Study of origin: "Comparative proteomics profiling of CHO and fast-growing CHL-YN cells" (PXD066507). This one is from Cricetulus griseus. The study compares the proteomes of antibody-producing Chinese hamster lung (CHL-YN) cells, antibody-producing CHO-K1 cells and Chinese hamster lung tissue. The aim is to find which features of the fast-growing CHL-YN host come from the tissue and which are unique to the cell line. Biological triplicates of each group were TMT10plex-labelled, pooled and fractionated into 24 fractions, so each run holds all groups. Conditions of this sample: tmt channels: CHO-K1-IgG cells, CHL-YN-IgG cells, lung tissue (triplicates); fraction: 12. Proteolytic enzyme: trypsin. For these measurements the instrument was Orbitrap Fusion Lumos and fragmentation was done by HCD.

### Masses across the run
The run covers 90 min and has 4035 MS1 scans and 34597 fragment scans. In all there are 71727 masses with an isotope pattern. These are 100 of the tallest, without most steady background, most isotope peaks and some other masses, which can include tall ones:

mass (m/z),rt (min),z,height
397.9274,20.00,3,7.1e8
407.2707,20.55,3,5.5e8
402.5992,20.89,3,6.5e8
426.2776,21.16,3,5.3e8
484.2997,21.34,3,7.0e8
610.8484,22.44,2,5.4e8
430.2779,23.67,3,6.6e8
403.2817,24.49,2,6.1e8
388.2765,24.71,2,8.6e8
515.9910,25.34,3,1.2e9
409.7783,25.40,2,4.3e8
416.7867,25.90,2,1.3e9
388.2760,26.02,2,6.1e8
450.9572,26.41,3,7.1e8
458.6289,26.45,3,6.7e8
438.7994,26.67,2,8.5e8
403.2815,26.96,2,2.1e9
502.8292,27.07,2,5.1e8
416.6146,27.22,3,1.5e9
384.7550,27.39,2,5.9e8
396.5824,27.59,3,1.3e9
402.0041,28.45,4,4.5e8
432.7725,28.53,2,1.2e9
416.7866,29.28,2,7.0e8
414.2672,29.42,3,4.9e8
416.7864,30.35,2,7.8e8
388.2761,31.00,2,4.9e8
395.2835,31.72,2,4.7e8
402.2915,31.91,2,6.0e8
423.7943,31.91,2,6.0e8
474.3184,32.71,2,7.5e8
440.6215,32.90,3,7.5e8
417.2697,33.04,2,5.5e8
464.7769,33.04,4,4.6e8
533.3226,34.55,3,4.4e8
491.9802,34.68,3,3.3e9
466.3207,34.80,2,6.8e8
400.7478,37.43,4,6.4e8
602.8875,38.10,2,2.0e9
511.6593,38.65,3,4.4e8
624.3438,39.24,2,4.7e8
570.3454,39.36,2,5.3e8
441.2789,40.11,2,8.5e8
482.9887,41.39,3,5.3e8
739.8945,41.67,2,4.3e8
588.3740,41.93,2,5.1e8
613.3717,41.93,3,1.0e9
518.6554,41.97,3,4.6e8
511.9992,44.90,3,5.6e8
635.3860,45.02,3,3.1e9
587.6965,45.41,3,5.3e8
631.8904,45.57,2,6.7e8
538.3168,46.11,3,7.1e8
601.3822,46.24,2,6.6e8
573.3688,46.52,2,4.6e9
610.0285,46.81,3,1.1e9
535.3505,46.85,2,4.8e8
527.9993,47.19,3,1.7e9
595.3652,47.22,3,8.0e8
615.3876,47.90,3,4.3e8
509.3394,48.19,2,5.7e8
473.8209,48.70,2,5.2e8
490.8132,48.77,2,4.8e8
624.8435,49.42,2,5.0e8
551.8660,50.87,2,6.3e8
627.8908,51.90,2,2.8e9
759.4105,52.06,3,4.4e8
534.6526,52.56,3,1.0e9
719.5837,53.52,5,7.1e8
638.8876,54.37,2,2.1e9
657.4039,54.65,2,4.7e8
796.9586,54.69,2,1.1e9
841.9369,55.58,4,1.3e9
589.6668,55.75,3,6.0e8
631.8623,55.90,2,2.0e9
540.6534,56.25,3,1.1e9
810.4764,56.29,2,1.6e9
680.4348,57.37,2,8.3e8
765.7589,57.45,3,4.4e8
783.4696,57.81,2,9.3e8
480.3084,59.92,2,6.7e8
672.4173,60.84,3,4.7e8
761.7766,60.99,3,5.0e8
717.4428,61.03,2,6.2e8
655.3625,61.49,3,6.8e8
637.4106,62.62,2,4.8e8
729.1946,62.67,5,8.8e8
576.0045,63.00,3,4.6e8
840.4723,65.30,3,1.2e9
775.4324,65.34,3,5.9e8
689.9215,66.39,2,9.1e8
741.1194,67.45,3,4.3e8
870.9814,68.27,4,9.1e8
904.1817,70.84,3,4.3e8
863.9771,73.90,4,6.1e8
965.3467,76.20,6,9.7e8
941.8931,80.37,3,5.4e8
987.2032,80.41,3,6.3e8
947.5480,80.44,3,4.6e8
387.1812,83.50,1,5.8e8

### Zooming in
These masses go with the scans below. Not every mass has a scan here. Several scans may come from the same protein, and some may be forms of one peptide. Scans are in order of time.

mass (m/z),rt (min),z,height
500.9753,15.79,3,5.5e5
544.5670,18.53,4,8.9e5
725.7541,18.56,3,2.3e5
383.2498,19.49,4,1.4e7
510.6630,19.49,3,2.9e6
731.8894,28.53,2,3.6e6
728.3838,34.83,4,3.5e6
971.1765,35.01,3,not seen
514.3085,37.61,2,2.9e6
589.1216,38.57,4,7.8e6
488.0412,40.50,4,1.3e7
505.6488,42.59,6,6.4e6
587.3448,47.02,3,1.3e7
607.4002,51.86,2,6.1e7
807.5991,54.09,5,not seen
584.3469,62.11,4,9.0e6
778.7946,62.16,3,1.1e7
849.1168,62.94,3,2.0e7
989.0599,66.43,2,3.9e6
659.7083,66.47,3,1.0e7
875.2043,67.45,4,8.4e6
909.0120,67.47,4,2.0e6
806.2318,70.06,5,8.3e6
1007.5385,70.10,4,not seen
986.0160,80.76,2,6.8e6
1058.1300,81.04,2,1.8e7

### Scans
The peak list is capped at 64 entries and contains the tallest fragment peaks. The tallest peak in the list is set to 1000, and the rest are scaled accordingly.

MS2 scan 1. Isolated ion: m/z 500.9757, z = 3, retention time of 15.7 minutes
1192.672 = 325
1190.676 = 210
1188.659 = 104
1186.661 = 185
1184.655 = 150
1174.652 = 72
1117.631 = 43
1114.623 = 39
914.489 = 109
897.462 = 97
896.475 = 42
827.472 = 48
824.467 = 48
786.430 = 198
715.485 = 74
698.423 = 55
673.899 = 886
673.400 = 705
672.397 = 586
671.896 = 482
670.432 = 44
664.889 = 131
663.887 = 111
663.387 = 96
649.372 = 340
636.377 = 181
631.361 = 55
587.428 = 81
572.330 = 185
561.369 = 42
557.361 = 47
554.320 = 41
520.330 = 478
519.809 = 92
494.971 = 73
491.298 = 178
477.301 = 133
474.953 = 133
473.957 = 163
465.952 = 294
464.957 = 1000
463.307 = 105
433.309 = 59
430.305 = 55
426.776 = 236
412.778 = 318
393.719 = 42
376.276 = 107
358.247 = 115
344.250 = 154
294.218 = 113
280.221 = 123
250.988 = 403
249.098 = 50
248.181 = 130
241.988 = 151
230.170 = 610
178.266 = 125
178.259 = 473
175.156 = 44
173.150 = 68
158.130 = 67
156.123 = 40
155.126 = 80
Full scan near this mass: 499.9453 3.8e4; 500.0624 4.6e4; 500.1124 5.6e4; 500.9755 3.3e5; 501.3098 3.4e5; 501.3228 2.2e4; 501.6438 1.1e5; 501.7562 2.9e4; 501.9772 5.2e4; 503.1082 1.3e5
Possible identities: {"[+229.1629]-K[+229.1629]QHEGSK[+229.1629]": "99%"}
Fragment matches:
230.170 cleaved tag
294.218 b1++
358.247 b2++
376.276 y1+
393.719 y5++
426.776 b3++
463.307 y2+
491.298 b4++
494.971 precursor-H2O+++
519.809 b5++
520.330 y3+
554.320 b6-H2O++
587.428 b1+
631.361 y4-H2O+
649.372 y4+
715.485 b2+
786.430 y5+
896.475 y6-H2O+
897.462 y6-NH3+
914.489 y6+

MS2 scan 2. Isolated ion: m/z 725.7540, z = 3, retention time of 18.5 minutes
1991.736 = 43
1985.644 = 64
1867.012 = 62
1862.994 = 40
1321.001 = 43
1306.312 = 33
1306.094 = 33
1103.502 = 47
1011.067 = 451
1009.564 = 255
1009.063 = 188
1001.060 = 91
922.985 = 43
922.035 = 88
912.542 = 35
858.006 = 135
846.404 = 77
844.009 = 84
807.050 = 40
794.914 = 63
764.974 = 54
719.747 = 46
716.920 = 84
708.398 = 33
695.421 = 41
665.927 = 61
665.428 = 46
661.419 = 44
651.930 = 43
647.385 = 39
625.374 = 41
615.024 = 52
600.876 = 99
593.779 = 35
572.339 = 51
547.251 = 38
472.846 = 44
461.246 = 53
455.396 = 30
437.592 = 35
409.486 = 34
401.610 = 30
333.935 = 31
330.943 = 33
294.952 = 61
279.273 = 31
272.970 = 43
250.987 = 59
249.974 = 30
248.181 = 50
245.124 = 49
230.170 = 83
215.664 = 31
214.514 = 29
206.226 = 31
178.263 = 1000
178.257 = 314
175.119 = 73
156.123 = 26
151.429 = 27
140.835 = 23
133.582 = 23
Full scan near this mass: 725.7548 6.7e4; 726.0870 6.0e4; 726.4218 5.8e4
Possible identities: {"[+229.1629]-K[+229.1629]K[+229.1629]QQEAQGEQASR": "99%"}
Fragment matches:
175.119 y1+
230.170 cleaved tag
245.124 y2-NH3+
461.246 y4+
472.846 b2++
665.428 b5++
665.927 b5++ isotope
719.747 precursor-H2O+++
764.974 b7++
794.914 y12++
846.404 y8+
858.006 b9++
922.035 b10++
1001.060 b12++
1103.502 y10+

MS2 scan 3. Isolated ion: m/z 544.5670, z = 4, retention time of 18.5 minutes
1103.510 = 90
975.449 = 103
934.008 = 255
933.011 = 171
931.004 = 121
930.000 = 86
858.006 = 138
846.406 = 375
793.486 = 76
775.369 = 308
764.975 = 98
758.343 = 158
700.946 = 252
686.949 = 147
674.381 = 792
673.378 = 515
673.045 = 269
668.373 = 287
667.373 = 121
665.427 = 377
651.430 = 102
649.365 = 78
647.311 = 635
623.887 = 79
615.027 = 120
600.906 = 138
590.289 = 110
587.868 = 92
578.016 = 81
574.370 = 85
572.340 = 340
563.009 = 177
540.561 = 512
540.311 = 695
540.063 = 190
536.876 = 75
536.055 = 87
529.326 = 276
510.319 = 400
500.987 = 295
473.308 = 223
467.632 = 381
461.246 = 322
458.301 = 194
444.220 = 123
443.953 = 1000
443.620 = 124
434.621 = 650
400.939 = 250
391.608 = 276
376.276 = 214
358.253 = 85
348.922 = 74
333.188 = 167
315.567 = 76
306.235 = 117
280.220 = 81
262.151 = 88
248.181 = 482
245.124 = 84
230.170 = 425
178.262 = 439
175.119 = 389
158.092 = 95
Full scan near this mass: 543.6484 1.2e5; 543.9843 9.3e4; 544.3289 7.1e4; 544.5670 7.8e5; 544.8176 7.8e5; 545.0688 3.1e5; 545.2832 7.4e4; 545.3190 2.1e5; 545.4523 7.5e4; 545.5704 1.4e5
The same neutral mass as scan 2, at another charge and at about the same time. Recurring here: that scan's b5++, b7++, b9++, y1+, y4+, y8+ and y10+.
Possible identities: {"[+229.1629]-K[+229.1629]K[+229.1629]QQEAQGEQASR": "99%"}
Fragment matches:
158.092 y1-NH3+
175.119 y1+
230.170 cleaved tag
245.124 y2-NH3+
262.151 y2+
315.567 b2+++
333.188 y3+
358.253 b3+++
400.939 b4+++
443.953 b5+++
444.220 y4-NH3+
461.246 y4+
467.632 b6+++
510.319 b7+++
529.326 b8+++
536.876 b3++
540.063 precursor-H2O++++
540.311 precursor-NH3++++
540.561 precursor-NH3++++ isotope
572.340 b9+++
590.289 y5+
600.906 b4++
615.027 b10+++
647.311 y6+
665.427 b5++
700.946 b6++
758.343 y7-NH3+
764.975 b7++
775.369 y7+
793.486 b8++
846.406 y8+
858.006 b9++
975.449 y9+
1103.510 y10+

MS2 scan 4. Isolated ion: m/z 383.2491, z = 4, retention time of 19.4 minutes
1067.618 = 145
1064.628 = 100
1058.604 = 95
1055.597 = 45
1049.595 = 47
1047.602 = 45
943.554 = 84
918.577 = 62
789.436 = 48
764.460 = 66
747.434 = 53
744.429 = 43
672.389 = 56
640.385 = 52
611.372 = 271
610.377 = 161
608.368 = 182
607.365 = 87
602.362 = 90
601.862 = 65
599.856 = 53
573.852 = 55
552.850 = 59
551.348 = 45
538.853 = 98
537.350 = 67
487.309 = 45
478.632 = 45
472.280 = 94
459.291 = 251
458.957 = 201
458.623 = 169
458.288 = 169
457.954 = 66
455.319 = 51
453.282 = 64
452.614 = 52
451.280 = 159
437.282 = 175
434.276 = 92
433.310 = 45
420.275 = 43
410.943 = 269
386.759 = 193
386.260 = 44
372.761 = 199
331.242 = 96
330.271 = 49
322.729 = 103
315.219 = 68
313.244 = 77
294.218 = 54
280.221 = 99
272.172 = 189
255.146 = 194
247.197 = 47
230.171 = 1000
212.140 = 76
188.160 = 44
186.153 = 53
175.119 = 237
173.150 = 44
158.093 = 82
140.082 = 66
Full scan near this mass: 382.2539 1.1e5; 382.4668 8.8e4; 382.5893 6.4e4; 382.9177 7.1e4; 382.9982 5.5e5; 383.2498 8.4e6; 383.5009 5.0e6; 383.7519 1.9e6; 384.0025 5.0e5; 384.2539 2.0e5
Possible identities: {"[+229.1629]-K[+229.1629]GQEK[+229.1629]PR": "99%"}
Fragment matches:
158.093 y1-NH3+
175.119 y1+
230.171 cleaved tag
255.146 y2-NH3+
272.172 y2+
294.218 b1++
315.219 y3++
322.729 b2++
386.759 b3++
420.275 b5+++
451.280 b4++
472.280 y6++
672.389 internal GQEK[+229.1629]
943.554 y6+

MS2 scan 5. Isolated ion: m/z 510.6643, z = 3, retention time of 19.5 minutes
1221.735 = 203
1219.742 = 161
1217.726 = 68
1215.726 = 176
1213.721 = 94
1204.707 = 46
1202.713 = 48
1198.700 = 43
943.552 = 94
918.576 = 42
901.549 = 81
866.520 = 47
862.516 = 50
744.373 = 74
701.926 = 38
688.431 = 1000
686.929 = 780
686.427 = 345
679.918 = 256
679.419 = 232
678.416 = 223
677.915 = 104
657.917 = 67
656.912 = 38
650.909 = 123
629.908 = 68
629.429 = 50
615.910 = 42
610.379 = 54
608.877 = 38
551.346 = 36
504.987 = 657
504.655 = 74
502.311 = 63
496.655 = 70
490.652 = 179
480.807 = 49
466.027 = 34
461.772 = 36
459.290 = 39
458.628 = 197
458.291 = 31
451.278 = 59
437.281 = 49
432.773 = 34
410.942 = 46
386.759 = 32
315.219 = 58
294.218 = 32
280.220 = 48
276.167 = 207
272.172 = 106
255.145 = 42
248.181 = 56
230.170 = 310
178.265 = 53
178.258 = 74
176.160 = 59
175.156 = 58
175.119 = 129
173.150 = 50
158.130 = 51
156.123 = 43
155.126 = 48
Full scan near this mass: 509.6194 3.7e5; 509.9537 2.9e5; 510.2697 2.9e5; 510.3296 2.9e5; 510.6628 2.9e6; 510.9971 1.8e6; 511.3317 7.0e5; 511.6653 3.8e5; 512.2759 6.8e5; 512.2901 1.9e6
The same neutral mass as scan 4, at another charge and at about the same time. Recurring here: scan 4's b1++, b3++, b4++, y1+, y2+, y3++ and y6+.
Possible identities: {"[+229.1629]-K[+229.1629]GQEK[+229.1629]PR": "99%"}
Fragment matches:
175.119 y1+
230.170 cleaved tag
255.145 y2-NH3+
272.172 y2+
294.218 b1++
315.219 y3++
386.759 b3++
451.278 b4++
504.655 precursor-H2O+++
504.987 precursor-NH3+++
629.429 y3+
629.908 b5++
901.549 b4+
943.552 y6+

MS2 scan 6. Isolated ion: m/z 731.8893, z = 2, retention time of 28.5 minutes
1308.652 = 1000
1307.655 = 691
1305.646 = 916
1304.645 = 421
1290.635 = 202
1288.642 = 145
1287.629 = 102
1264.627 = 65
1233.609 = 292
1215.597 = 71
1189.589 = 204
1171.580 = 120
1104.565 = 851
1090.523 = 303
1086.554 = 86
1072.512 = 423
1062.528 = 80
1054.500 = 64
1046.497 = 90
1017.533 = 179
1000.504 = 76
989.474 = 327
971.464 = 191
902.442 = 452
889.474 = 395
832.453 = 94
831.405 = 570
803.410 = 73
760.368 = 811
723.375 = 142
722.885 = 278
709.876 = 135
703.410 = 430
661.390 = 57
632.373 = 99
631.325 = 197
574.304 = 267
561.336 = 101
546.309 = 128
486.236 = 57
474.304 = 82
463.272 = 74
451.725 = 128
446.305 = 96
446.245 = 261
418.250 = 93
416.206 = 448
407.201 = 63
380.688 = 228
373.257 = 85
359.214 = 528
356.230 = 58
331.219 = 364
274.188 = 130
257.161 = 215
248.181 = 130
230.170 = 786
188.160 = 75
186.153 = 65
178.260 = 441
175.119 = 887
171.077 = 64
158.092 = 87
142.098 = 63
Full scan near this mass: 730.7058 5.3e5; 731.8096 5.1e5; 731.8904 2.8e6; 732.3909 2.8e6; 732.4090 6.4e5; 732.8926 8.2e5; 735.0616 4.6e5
Possible identities: {"[+229.1629]-ESQGEAASTVVR": "99%"}
Fragment matches:
158.092 y1-NH3+
175.119 y1+
230.170 cleaved tag
257.161 y2-NH3+
274.188 y2+
331.219 a1+
356.230 y3-NH3+
359.214 b1+
373.257 y3+
418.250 a2+
446.245 b2+
474.304 y4+
546.309 a3+
561.336 y5+
574.304 b3+
631.325 b4+
632.373 y6+
703.410 y7+
722.885 precursor-H2O++
723.375 precursor-NH3++
760.368 b5+
803.410 a6+
831.405 b6+
832.453 y8+
889.474 y9+
902.442 b7+
971.464 b8-H2O+
989.474 b8+
1000.504 y10-NH3+
1017.533 y10+
1062.528 a9+
1072.512 b9-H2O+
1086.554 y11-H2O+
1090.523 b9+
1104.565 y11+
1171.580 b10-H2O+
1189.589 b10+

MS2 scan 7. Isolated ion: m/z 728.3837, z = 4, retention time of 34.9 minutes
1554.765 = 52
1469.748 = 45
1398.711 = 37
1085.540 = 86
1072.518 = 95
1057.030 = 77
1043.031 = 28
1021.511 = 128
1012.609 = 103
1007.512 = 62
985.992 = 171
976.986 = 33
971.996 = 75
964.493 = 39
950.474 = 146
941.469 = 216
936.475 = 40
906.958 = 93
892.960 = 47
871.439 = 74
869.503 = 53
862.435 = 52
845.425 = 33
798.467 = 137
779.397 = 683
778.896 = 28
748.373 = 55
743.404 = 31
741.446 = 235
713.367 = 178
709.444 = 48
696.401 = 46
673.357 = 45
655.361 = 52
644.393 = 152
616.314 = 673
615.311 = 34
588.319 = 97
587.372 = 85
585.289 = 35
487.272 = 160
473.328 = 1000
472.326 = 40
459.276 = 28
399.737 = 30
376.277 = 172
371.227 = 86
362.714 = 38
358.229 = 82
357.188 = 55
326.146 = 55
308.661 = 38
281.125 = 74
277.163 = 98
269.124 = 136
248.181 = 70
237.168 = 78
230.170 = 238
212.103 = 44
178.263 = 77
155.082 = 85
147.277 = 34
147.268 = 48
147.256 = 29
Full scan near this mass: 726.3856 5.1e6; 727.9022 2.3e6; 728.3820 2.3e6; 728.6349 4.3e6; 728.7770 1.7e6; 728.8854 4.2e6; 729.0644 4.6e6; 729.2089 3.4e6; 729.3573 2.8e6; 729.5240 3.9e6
Possible identities: {"[+229.1629]-QEEPPPGPQRPDPSASAAAGPGNPK[+229.1629]": "99%"}
Fragment matches:
155.082 internal PG
212.103 internal NP
230.170 cleaved tag
237.168 y2++
269.124 internal PGN
326.146 internal GPGN
358.229 b1+
362.714 y5-NH3++
371.227 y5++
376.277 y1+
399.737 y6++
459.276 a2+
473.328 y2+
487.272 b2+
587.372 y3+
588.319 a3+
616.314 b3+
644.393 y4+
673.357 b10++
713.367 b4+
741.446 y5+
779.397 b12++
798.467 y6+
862.435 b14-H2O++
869.503 y7+
871.439 b14++
906.958 b15++
941.469 b16-H2O++
950.474 b16++
964.493 b7+
976.986 b17-H2O++
985.992 b17++
1021.511 b18++
1057.030 b19++
1085.540 b20++

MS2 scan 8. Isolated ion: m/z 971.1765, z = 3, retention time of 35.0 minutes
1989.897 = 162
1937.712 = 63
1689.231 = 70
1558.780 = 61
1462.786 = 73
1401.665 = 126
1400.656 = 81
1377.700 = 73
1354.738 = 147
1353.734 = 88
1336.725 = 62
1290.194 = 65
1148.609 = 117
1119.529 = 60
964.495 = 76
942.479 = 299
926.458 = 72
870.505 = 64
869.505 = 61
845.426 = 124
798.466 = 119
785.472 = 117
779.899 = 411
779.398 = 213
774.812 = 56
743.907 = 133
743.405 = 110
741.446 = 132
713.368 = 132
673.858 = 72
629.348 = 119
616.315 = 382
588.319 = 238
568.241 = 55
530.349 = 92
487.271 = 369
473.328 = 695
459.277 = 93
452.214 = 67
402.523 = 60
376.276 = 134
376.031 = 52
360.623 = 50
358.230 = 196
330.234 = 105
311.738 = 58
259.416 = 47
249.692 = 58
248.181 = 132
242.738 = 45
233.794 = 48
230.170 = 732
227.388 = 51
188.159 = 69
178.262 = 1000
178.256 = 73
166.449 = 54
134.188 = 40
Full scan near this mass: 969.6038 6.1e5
Possible identities: {"[+229.1629]-QEEPPPGPQRPDPSASAAAGPGNPK[+229.1629] isolated at M+1": "85%"}
Fragment matches:
230.170 cleaved tag
330.234 a1+
358.230 b1+
376.276 y1+
459.277 a2+
473.328 y2+
487.271 b2+
588.319 a3+
616.315 b3+
713.368 b4+
741.446 y5+
779.398 b12++
779.899 b12++ isotope
798.466 y6+
869.505 y7+
870.505 y7+ isotope
964.495 b7+
1353.734 y13+
1354.738 y13+ isotope

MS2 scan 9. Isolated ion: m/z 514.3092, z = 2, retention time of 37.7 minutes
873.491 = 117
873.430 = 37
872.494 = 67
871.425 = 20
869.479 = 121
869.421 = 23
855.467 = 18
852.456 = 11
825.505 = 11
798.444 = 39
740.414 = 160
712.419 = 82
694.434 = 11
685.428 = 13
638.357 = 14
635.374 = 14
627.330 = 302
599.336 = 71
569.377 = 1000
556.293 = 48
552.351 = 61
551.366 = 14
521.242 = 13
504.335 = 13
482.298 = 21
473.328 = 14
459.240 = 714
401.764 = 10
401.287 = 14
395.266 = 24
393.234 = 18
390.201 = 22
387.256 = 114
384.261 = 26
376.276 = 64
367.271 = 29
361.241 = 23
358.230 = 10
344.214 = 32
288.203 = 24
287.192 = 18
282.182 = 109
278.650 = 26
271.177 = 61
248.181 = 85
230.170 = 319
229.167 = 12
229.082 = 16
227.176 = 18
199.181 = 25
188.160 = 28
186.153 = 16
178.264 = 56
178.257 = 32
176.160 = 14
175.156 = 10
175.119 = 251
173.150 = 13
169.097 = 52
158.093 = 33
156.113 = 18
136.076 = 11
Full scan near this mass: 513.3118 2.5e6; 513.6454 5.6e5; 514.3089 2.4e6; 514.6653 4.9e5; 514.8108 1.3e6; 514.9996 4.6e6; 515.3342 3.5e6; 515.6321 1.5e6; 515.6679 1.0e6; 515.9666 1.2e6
Possible identities: {"[+229.1629]-GGDPALIR": "99%"}
Fragment matches:
158.093 y1-NH3+
169.097 internal PA
175.119 y1+
199.181 internal LI-CO
227.176 internal LI
230.170 cleaved tag
271.177 y2-NH3+
282.182 internal PAL
287.192 b1+
288.203 y2+
344.214 b2+
384.261 y3-NH3+
395.266 internal PALI
401.287 y3+
459.240 b3+
552.351 y5-NH3+
556.293 b4+
569.377 y5+
599.336 a5+
627.330 b5+
712.419 a6+
740.414 b6+

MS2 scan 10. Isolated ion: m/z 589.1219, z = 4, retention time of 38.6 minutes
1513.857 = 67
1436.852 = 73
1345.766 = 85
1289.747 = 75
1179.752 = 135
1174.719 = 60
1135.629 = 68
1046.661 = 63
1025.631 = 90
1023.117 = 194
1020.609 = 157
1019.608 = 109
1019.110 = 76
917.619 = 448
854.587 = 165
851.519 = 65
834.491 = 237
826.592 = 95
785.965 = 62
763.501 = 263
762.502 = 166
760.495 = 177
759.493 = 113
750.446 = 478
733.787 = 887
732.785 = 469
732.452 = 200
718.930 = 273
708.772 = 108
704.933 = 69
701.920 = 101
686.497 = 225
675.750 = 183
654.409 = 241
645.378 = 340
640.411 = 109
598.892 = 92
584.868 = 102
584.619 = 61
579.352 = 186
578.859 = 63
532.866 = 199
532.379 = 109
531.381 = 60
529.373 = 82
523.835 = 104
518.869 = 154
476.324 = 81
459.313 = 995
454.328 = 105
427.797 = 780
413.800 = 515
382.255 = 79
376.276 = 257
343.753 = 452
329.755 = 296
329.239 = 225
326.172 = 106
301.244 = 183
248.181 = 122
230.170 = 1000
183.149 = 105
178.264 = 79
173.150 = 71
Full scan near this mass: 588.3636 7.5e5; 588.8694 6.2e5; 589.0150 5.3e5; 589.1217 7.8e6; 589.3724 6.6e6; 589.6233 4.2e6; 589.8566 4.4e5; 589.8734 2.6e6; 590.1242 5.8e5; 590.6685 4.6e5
Possible identities: {"[+229.1629]-VK[+229.1629]PAPIDQEPSK[+229.1629]K[+229.1629]": "99%"}
Fragment matches:
230.170 cleaved tag
301.244 a1+
326.172 internal PID
329.239 b1+
343.753 b2++
376.276 y1+
427.797 b4++
459.313 y4++
476.324 b5++
523.835 y5++
532.866 b6++
578.859 y6-H2O++
579.352 y6-NH3++
584.619 precursor-H2O++++
584.868 precursor-NH3++++
645.378 y7++
654.409 b8++
675.750 y12+++
686.497 b2+
701.920 y8++
718.930 b9++
750.446 y9++
785.965 y10++
826.592 a4+
834.491 y11++
854.587 b4+
917.619 y4+
1046.661 y5+
1174.719 y6+
1179.752 b7+
1289.747 y7+
1436.852 b9+

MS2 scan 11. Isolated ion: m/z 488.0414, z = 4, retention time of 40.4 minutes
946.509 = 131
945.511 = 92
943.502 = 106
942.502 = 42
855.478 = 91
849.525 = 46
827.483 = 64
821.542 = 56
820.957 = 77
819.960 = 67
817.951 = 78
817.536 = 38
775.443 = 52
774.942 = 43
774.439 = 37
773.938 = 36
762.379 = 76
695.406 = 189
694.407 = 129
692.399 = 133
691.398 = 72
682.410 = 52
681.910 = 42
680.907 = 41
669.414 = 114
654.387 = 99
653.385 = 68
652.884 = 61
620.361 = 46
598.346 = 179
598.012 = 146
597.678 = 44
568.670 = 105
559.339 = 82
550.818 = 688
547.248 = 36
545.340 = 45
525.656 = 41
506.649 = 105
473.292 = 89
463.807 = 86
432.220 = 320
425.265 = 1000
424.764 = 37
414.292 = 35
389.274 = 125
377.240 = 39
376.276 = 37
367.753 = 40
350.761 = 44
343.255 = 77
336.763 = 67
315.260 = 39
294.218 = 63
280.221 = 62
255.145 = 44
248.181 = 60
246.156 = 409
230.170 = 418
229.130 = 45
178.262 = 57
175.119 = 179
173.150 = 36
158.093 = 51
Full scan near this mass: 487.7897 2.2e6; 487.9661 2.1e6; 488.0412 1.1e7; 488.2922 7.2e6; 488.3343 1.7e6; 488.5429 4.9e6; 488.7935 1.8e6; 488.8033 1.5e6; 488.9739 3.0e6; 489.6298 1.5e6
Possible identities: {"[+229.1629]-FK[+229.1629]DPVK[+229.1629]DGEAR": "99%"}
Fragment matches:
158.093 y1-NH3+
175.119 y1+
229.130 y2-NH3+
230.170 cleaved tag
246.156 y2+
367.753 b2++
377.240 b1+
425.265 b3++
432.220 y4+
473.292 internal K[+229.1629]D
506.649 b7+++
525.656 b8+++
547.248 y5+
550.818 y8++
568.670 b9+++
669.414 internal K[+229.1629]DPV
849.525 b3+
855.478 internal PVK[+229.1629]DGE

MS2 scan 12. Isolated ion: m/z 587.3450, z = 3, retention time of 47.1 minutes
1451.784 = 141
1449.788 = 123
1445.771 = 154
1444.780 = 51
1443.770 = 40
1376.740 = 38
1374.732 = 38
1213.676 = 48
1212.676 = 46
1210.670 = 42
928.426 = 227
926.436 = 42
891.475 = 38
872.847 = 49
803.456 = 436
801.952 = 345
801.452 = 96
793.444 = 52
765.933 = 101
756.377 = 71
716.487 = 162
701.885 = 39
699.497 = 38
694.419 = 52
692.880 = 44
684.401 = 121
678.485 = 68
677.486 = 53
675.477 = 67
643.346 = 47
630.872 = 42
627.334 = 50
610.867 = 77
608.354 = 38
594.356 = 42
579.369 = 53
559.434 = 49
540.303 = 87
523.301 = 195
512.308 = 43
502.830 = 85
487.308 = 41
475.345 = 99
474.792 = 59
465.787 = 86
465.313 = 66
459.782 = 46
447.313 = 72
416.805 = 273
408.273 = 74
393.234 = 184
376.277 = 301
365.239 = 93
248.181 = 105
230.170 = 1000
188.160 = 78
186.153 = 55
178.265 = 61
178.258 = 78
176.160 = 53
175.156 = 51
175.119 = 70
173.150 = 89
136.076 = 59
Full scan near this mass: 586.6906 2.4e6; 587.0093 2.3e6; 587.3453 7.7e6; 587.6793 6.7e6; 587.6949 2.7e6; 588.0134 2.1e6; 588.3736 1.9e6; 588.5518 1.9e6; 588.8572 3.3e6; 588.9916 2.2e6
Possible identities: {"[+229.1629]-YFSEGDK[+229.1629]VK[+229.1629]": "99%"}
Fragment matches:
136.076 imm(Y)
230.170 cleaved tag
365.239 a1+
376.277 y1+
393.234 b1+
416.805 y3++
465.313 y4-H2O++
475.345 y2+
502.830 y5++
512.308 a2+
540.303 b2+
610.867 y7++
627.334 b3+
643.346 b7++
684.401 y8++
692.880 b8++
756.377 b4+
928.426 b6+

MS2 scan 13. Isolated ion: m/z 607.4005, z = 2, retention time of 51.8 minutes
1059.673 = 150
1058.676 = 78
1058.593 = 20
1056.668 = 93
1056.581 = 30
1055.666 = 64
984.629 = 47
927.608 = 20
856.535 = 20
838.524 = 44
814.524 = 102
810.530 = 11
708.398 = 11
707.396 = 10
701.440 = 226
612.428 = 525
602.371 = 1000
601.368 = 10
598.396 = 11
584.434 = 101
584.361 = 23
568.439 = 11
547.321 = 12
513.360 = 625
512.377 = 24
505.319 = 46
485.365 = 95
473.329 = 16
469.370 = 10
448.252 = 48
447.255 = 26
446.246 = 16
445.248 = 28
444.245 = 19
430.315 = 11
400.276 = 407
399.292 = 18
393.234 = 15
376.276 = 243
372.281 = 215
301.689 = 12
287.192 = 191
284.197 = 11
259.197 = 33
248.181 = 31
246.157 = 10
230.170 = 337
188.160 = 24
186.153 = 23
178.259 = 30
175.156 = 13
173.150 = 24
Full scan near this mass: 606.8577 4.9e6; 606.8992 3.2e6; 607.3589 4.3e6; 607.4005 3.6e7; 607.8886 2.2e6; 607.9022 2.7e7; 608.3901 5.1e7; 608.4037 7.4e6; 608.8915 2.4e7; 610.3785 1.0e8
Possible identities: {"[+229.1629]-GIIVPEK[+229.1629]": "99%"}
Fragment matches:
230.170 cleaved tag
259.197 a1+
287.192 b1+
372.281 a2+
376.276 y1+
400.276 b2+
485.365 a3+
505.319 y2+
513.360 b3+
584.361 y3-H2O+
584.434 a4+
598.396 precursor-H2O++
602.371 y3+
612.428 b4+
701.440 y4+
810.530 a6+
814.524 y5+
838.524 b6+
927.608 y6+

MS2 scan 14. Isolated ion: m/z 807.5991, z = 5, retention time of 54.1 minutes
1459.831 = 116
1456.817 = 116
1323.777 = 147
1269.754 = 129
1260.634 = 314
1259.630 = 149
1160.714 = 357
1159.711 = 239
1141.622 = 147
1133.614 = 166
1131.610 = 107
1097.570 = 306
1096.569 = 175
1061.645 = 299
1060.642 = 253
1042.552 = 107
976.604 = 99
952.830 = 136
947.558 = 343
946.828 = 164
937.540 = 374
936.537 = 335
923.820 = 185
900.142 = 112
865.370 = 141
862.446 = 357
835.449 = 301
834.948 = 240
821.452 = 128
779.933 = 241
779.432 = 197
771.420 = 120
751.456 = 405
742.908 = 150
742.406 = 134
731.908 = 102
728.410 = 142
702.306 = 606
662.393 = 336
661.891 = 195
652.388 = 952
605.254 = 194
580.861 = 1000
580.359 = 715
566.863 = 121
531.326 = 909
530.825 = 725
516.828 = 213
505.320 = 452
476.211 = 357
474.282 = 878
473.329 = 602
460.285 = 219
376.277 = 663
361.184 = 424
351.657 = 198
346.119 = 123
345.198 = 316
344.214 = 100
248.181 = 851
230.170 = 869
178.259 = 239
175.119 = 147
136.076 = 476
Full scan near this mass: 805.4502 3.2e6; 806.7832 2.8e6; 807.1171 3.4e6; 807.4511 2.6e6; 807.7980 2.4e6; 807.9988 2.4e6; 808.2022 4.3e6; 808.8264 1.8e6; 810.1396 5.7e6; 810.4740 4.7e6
Possible identities: none found
A peptide near this m/z would explain some peaks: [+229.1629]-K[+229.1629]SSGEIVYC[+57.0215]GQVFEK[+229.1629] (3+), giving y1+ 376.277, y2+ 505.320, y3+ 652.388, y4+ 751.456, y6+ 936.537, b5+ 947.558, b6+ 1060.642, y7+ 1096.569, b7+ 1159.711, y8+ 1259.630

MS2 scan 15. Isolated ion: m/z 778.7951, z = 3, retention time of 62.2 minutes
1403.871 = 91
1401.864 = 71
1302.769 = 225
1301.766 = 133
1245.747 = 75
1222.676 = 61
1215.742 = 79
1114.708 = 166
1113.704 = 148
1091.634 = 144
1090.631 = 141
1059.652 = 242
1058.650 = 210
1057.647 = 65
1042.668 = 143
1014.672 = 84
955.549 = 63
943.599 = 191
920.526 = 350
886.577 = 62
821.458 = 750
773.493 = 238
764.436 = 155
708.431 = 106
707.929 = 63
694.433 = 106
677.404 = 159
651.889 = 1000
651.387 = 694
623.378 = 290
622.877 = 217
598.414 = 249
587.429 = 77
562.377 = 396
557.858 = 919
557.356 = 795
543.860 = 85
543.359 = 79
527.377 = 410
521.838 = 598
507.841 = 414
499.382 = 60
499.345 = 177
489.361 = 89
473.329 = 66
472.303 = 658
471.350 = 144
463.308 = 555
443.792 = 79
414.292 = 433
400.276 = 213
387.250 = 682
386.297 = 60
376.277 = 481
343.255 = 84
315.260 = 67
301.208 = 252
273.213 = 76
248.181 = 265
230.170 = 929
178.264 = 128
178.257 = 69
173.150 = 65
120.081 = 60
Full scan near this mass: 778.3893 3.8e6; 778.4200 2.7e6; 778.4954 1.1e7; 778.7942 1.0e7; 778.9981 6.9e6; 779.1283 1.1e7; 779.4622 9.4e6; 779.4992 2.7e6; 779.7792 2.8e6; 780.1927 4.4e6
Possible identities: {"[+229.1629]-K[+229.1629]ADIGVAMGIVGSDVSK[+229.1629]": "99%"}
Fragment matches:
230.170 cleaved tag
376.277 y1+
387.250 b3++
443.792 b4++
463.308 y2+
472.303 b5++
521.838 b6++
557.356 b7++
557.858 b7++ isotope
562.377 y3+
587.429 b1+
622.877 b8++
623.378 b8++ isotope
651.387 b9++
651.889 b9++ isotope
677.404 y4+
707.929 b10++
708.431 b10++ isotope
764.436 y5+
773.493 b3+
821.458 y6+
886.577 b4+
920.526 y7+
943.599 b5+
1014.672 a6+
1042.668 b6+
1090.631 y9+
1091.634 y9+ isotope
1113.704 b7+
1114.708 b7+ isotope
1301.766 b9+

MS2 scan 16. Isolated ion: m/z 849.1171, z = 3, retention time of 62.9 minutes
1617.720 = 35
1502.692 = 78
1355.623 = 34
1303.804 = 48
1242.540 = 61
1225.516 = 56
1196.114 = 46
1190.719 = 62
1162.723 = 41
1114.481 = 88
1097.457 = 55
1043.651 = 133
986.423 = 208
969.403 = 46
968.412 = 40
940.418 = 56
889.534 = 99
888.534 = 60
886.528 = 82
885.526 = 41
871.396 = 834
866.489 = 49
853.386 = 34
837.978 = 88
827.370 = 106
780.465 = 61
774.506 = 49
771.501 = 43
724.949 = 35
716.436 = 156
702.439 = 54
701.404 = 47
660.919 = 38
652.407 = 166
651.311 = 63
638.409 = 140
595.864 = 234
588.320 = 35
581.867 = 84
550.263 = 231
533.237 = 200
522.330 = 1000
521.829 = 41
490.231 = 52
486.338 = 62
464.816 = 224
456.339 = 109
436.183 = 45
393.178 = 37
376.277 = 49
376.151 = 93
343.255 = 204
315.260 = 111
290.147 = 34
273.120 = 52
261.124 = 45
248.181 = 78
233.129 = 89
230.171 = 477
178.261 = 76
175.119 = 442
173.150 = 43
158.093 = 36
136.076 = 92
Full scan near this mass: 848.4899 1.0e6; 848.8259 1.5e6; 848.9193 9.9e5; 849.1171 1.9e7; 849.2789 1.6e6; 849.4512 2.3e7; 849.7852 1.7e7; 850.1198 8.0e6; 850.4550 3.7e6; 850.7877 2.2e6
Possible identities: {"[+229.1629]-LIK[+229.1629]DDFLQQN[+0.9840]GYTPYDR": "99%"}
Fragment matches:
136.076 imm(Y)
158.093 y1-NH3+
175.119 y1+
230.171 cleaved tag
233.129 internal PY-CO
261.124 internal PY
273.120 y2-NH3+
290.147 y2+
315.260 a1+
343.255 b1+
376.151 internal PYD
436.183 y3-NH3+
456.339 b2+
464.816 b4++
522.330 b5++
533.237 y4-NH3+
550.263 y4+
588.320 internal K[+229.1629]DD
595.864 b6++
651.311 y5+
652.407 b7++
701.404 internal IK[+229.1629]DD
716.436 b8++
780.465 b9++
837.978 b10++
853.386 y7-H2O+
866.489 b11++
871.396 y7+
968.412 y8-H2O+
969.403 y8-NH3+
986.423 y8+
1043.651 b5+
1097.457 y9-NH3+
1114.481 y9+
1162.723 a6+
1190.719 b6+
1225.516 y10-NH3+
1242.540 y10+
1303.804 b7+
1355.623 y11+
1502.692 y12+
1617.720 y13+

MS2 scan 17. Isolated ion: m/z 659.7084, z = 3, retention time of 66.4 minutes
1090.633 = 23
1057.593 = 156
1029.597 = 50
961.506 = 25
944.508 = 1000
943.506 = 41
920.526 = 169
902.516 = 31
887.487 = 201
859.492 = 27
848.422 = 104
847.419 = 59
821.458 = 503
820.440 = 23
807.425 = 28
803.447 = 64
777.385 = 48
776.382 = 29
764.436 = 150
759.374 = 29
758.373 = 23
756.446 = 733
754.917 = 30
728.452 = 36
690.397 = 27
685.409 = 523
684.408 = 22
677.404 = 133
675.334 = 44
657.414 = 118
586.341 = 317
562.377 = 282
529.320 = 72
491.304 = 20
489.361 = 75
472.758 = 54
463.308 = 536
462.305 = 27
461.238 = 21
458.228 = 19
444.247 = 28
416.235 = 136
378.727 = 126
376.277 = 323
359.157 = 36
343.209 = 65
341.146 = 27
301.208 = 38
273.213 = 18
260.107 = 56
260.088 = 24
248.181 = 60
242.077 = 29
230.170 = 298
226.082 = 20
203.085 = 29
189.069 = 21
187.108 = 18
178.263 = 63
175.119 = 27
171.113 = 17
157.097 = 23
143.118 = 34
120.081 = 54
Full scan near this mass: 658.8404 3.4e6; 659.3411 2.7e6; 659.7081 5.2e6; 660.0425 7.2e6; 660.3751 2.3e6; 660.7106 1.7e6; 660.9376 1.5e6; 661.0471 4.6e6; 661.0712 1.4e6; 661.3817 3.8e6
Compared with scan 15, this peptide measures about 357.26 Da lighter. Shared peaks include that scan's y1+, y2+, y3+, y4+, y5+, y6+, y7+ and y9+. Shifted by that mass: scan 15's b3+ to 416.235 (b2+ here), b4+ to 529.320 (b3+ here), b5+ to 586.341 (b4+ here), b6+ to 685.409 (b5+ here), b7+ to 756.446 (b6+ here).
Possible identities: {"[+229.1629]-ADIGVAMGIVGSDVSK[+229.1629]": "99%"}
Fragment matches:
143.118 internal IG-CO
157.097 internal GV
171.113 internal IG
187.108 internal VS
189.069 internal MG
203.085 internal AM
230.170 cleaved tag
242.077 internal GSD-H2O
260.088 internal GSD
260.107 internal AMG
273.213 a1+
301.208 b1+
359.157 internal VGSD
376.277 y1+
416.235 b2+
463.308 y2+
529.320 b3+
562.377 y3+
586.341 b4+
657.414 a5+
677.404 y4+
685.409 b5+
728.452 a6+
756.446 b6+
764.436 y5+
803.447 y6-H2O+
821.458 y6+
859.492 a7+
887.487 b7+
902.516 y7-H2O+
920.526 y7+
944.508 b8+
1029.597 a9+
1057.593 b9+
1090.633 y9+

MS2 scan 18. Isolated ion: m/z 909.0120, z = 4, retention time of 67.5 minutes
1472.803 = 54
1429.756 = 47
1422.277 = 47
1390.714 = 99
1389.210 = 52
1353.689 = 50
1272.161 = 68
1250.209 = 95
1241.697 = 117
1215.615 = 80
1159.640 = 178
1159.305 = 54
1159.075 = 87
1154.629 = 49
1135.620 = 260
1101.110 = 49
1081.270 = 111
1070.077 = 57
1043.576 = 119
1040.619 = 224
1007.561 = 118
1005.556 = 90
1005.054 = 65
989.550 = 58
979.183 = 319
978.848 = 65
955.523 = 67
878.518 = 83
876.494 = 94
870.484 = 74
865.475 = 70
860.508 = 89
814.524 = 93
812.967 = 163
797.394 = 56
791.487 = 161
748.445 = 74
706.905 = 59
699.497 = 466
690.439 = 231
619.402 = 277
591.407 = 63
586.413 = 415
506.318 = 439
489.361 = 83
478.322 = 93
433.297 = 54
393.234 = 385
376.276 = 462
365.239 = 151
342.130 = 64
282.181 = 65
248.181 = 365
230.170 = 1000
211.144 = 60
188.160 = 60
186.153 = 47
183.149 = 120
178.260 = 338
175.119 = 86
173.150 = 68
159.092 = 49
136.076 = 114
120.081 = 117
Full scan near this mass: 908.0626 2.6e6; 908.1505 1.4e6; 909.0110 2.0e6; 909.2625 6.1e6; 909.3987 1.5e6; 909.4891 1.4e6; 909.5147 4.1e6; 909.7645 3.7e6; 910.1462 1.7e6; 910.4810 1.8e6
Possible identities: {"[+229.1629]-YLIATSEQPIAALHRDEWLRPEDLPIK[+229.1629]": "99%"}
Fragment matches:
136.076 imm(Y)
159.092 imm(W)
183.149 internal PI-CO
211.144 internal PI
230.170 cleaved tag
282.181 internal PIA
342.130 internal PED
365.239 a1+
376.276 y1+
393.234 b1+
478.322 a2+
489.361 y2+
506.318 b2+
586.413 y3+
591.407 a3+
619.402 b3+
690.439 b4+
699.497 y4+
748.445 y10++
791.487 b5+
812.967 y11++
814.524 y5+
860.508 b6-H2O+
870.484 y12++
878.518 b6+
978.848 b23+++
989.550 b7-H2O+
1005.054 b16++
1005.556 y24+++
1007.561 b7+
1040.619 y7+
1135.620 b8+

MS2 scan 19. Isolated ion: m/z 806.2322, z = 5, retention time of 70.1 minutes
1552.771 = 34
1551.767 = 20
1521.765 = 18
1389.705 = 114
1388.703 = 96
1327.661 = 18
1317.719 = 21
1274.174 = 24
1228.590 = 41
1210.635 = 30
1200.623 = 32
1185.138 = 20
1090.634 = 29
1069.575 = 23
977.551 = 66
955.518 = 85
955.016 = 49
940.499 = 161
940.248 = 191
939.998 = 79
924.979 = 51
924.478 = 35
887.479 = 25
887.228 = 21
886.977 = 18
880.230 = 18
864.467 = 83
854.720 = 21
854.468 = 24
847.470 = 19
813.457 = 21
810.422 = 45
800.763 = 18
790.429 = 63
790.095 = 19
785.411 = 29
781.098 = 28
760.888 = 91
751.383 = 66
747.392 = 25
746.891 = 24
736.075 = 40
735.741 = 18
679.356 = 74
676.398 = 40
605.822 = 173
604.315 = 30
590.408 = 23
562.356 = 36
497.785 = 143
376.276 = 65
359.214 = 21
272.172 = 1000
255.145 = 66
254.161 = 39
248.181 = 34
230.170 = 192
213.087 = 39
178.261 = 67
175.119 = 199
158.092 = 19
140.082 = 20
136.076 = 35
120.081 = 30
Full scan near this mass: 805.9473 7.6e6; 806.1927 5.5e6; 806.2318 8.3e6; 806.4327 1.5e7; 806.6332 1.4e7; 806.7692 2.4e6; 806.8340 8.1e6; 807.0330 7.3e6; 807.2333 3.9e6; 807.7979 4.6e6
Possible identities: {"[+229.1629]-EK[+229.1629]YDTDFYVLDK[+229.1629]YPLAVRPFYTMPDPR": "90%"}
Fragment matches:
120.081 imm(F)
136.076 imm(Y)
158.092 y1-NH3+
175.119 y1+
213.087 internal PD
230.170 cleaved tag
254.161 y2-H2O+
255.145 y2-NH3+
272.172 y2+
359.214 b1+
497.785 b4++
605.822 b6++
679.356 b7++
735.741 b12+++
736.075 b12+++ isotope
760.888 b8++
790.095 b13+++
810.422 b9++
924.478 b11++
924.979 b11++ isotope
1210.635 b6+
Likely also present: [+229.1629]-SDTAFLLLVGQDDHNWK[+229.1629] (3+), giving y1+ 376.276, y2+ 562.356, b4+ 604.315, y3+ 676.398, b5+ 751.383, y4+ 813.457, b6+ 864.467, b7+ 977.551, b8+ 1090.634, y8+ 1228.590, y9+ 1327.661

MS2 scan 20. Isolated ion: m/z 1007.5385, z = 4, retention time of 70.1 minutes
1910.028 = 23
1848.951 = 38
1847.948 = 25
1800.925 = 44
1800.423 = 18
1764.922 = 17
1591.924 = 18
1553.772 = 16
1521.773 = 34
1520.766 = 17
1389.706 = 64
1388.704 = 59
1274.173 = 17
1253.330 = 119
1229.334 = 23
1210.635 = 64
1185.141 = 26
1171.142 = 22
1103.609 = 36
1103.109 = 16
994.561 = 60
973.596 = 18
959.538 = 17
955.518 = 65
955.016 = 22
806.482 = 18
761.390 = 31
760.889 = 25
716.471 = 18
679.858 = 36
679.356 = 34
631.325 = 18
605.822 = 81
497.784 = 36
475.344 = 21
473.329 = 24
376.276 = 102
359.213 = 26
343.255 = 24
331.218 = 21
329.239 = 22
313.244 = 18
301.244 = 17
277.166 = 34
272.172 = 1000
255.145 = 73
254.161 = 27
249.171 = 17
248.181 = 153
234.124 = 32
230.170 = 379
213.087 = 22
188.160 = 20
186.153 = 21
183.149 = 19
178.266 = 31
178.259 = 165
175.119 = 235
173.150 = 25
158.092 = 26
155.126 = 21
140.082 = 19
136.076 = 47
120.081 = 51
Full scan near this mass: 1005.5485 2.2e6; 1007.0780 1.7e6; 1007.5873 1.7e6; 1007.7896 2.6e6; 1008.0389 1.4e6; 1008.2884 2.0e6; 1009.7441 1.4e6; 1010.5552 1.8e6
Same neutral mass as scan 19, at another charge and at about the same time. Recurring here: scan 19's b1+, b4++, b6+, b6++, b7++, b8++, y1+ and y2+.
Possible identities: {"[+229.1629]-EK[+229.1629]YDTDFYVLDK[+229.1629]YPLAVRPFYTMPDPR": "90%"}
Fragment matches:
120.081 imm(F)
136.076 imm(Y)
158.092 y1-NH3+
175.119 y1+
213.087 internal PD
230.170 cleaved tag
254.161 y2-H2O+
255.145 y2-NH3+
272.172 y2+
331.218 a1+
359.213 b1+
497.784 b4++
605.822 b6++
679.356 b7++
679.858 b7++ isotope
716.471 b2+
760.889 b8++
761.390 b8++ isotope
994.561 b4+
1103.109 b12++
1103.609 b12++ isotope
1210.635 b6+
1520.766 b8+
1847.948 b11+
1848.951 b11+ isotope

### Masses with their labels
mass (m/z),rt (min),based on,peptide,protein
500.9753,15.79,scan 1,[+229.1629]-K[+229.1629]QHEGSK[+229.1629],SARS1
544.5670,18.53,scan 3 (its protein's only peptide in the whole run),[+229.1629]-K[+229.1629]K[+229.1629]QQEAQGEQASR,Ubxn8 (rests on one peptide)
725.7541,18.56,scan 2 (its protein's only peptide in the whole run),[+229.1629]-K[+229.1629]K[+229.1629]QQEAQGEQASR,Ubxn8 (rests on one peptide)
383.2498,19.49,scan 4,[+229.1629]-K[+229.1629]GQEK[+229.1629]PR,Dars1
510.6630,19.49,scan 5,[+229.1629]-K[+229.1629]GQEK[+229.1629]PR,Dars1
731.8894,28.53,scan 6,[+229.1629]-ESQGEAASTVVR,Spartin (A0A061IPX9)
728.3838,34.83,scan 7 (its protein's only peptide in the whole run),[+229.1629]-QEEPPPGPQRPDPSASAAAGPGNPK[+229.1629],Trir (rests on one peptide)
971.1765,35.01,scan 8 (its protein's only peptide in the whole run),[+229.1629]-QEEPPPGPQRPDPSASAAAGPGNPK[+229.1629] isolated at M+1,Trir (rests on one peptide)
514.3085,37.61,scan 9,[+229.1629]-GGDPALIR,SARS1
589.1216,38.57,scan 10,[+229.1629]-VK[+229.1629]PAPIDQEPSK[+229.1629]K[+229.1629],SARS1
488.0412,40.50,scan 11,[+229.1629]-FK[+229.1629]DPVK[+229.1629]DGEAR,Atp6v1a
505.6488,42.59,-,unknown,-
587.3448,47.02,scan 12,[+229.1629]-YFSEGDK[+229.1629]VK[+229.1629],Impdh1
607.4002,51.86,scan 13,[+229.1629]-GIIVPEK[+229.1629],SARS1
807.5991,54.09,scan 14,unknown,-
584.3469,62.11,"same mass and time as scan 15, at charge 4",[+229.1629]-K[+229.1629]ADIGVAMGIVGSDVSK[+229.1629],Sodium/potassium-transporting ATPase subunit alpha (A0A061IKK9)
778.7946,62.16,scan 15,[+229.1629]-K[+229.1629]ADIGVAMGIVGSDVSK[+229.1629],Sodium/potassium-transporting ATPase subunit alpha (A0A061IKK9)
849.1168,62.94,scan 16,[+229.1629]-LIK[+229.1629]DDFLQQN[+0.9840]GYTPYDR,Atp6v1a
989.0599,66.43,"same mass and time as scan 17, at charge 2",[+229.1629]-ADIGVAMGIVGSDVSK[+229.1629],Sodium/potassium-transporting ATPase subunit alpha (A0A061IKK9)
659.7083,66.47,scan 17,[+229.1629]-ADIGVAMGIVGSDVSK[+229.1629],Sodium/potassium-transporting ATPase subunit alpha (A0A061IKK9)
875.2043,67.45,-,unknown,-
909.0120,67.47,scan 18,[+229.1629]-YLIATSEQPIAALHRDEWLRPEDLPIK[+229.1629],SARS1
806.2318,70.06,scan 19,[+229.1629]-EK[+229.1629]YDTDFYVLDK[+229.1629]YPLAVRPFYTMPDPR,Dars1
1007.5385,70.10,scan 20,[+229.1629]-EK[+229.1629]YDTDFYVLDK[+229.1629]YPLAVRPFYTMPDPR,Dars1
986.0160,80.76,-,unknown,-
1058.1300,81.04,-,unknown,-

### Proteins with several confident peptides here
- Scans 1, 9, 10, 13 and 18: 5 peptides of Serine--tRNA ligase, cytoplasmic (SARS1, P26636). These scans cover residues 13-20, 267-293, 449-455, 471-483 and 486-492 of its 512 residues.
- Scans 4, 5, 19 and 20: 2 peptides of Aspartate--tRNA ligase, cytoplasmic (Dars1, A0A8C2N5R4). These scans cover residues 9-15 and 382-408 of its 501 residues.
- Scans 11 and 16: 2 peptides of V-type proton ATPase catalytic subunit A (Atp6v1a, G3H066). These scans cover residues 514-530 and 586-596 of its 617 residues.
- Scans 15 and 17: 2 peptides of Sodium/potassium-transporting ATPase subunit alpha (H671_1g1941, A0A061IKK9). These scans cover residues 747-763 of its 1059 residues.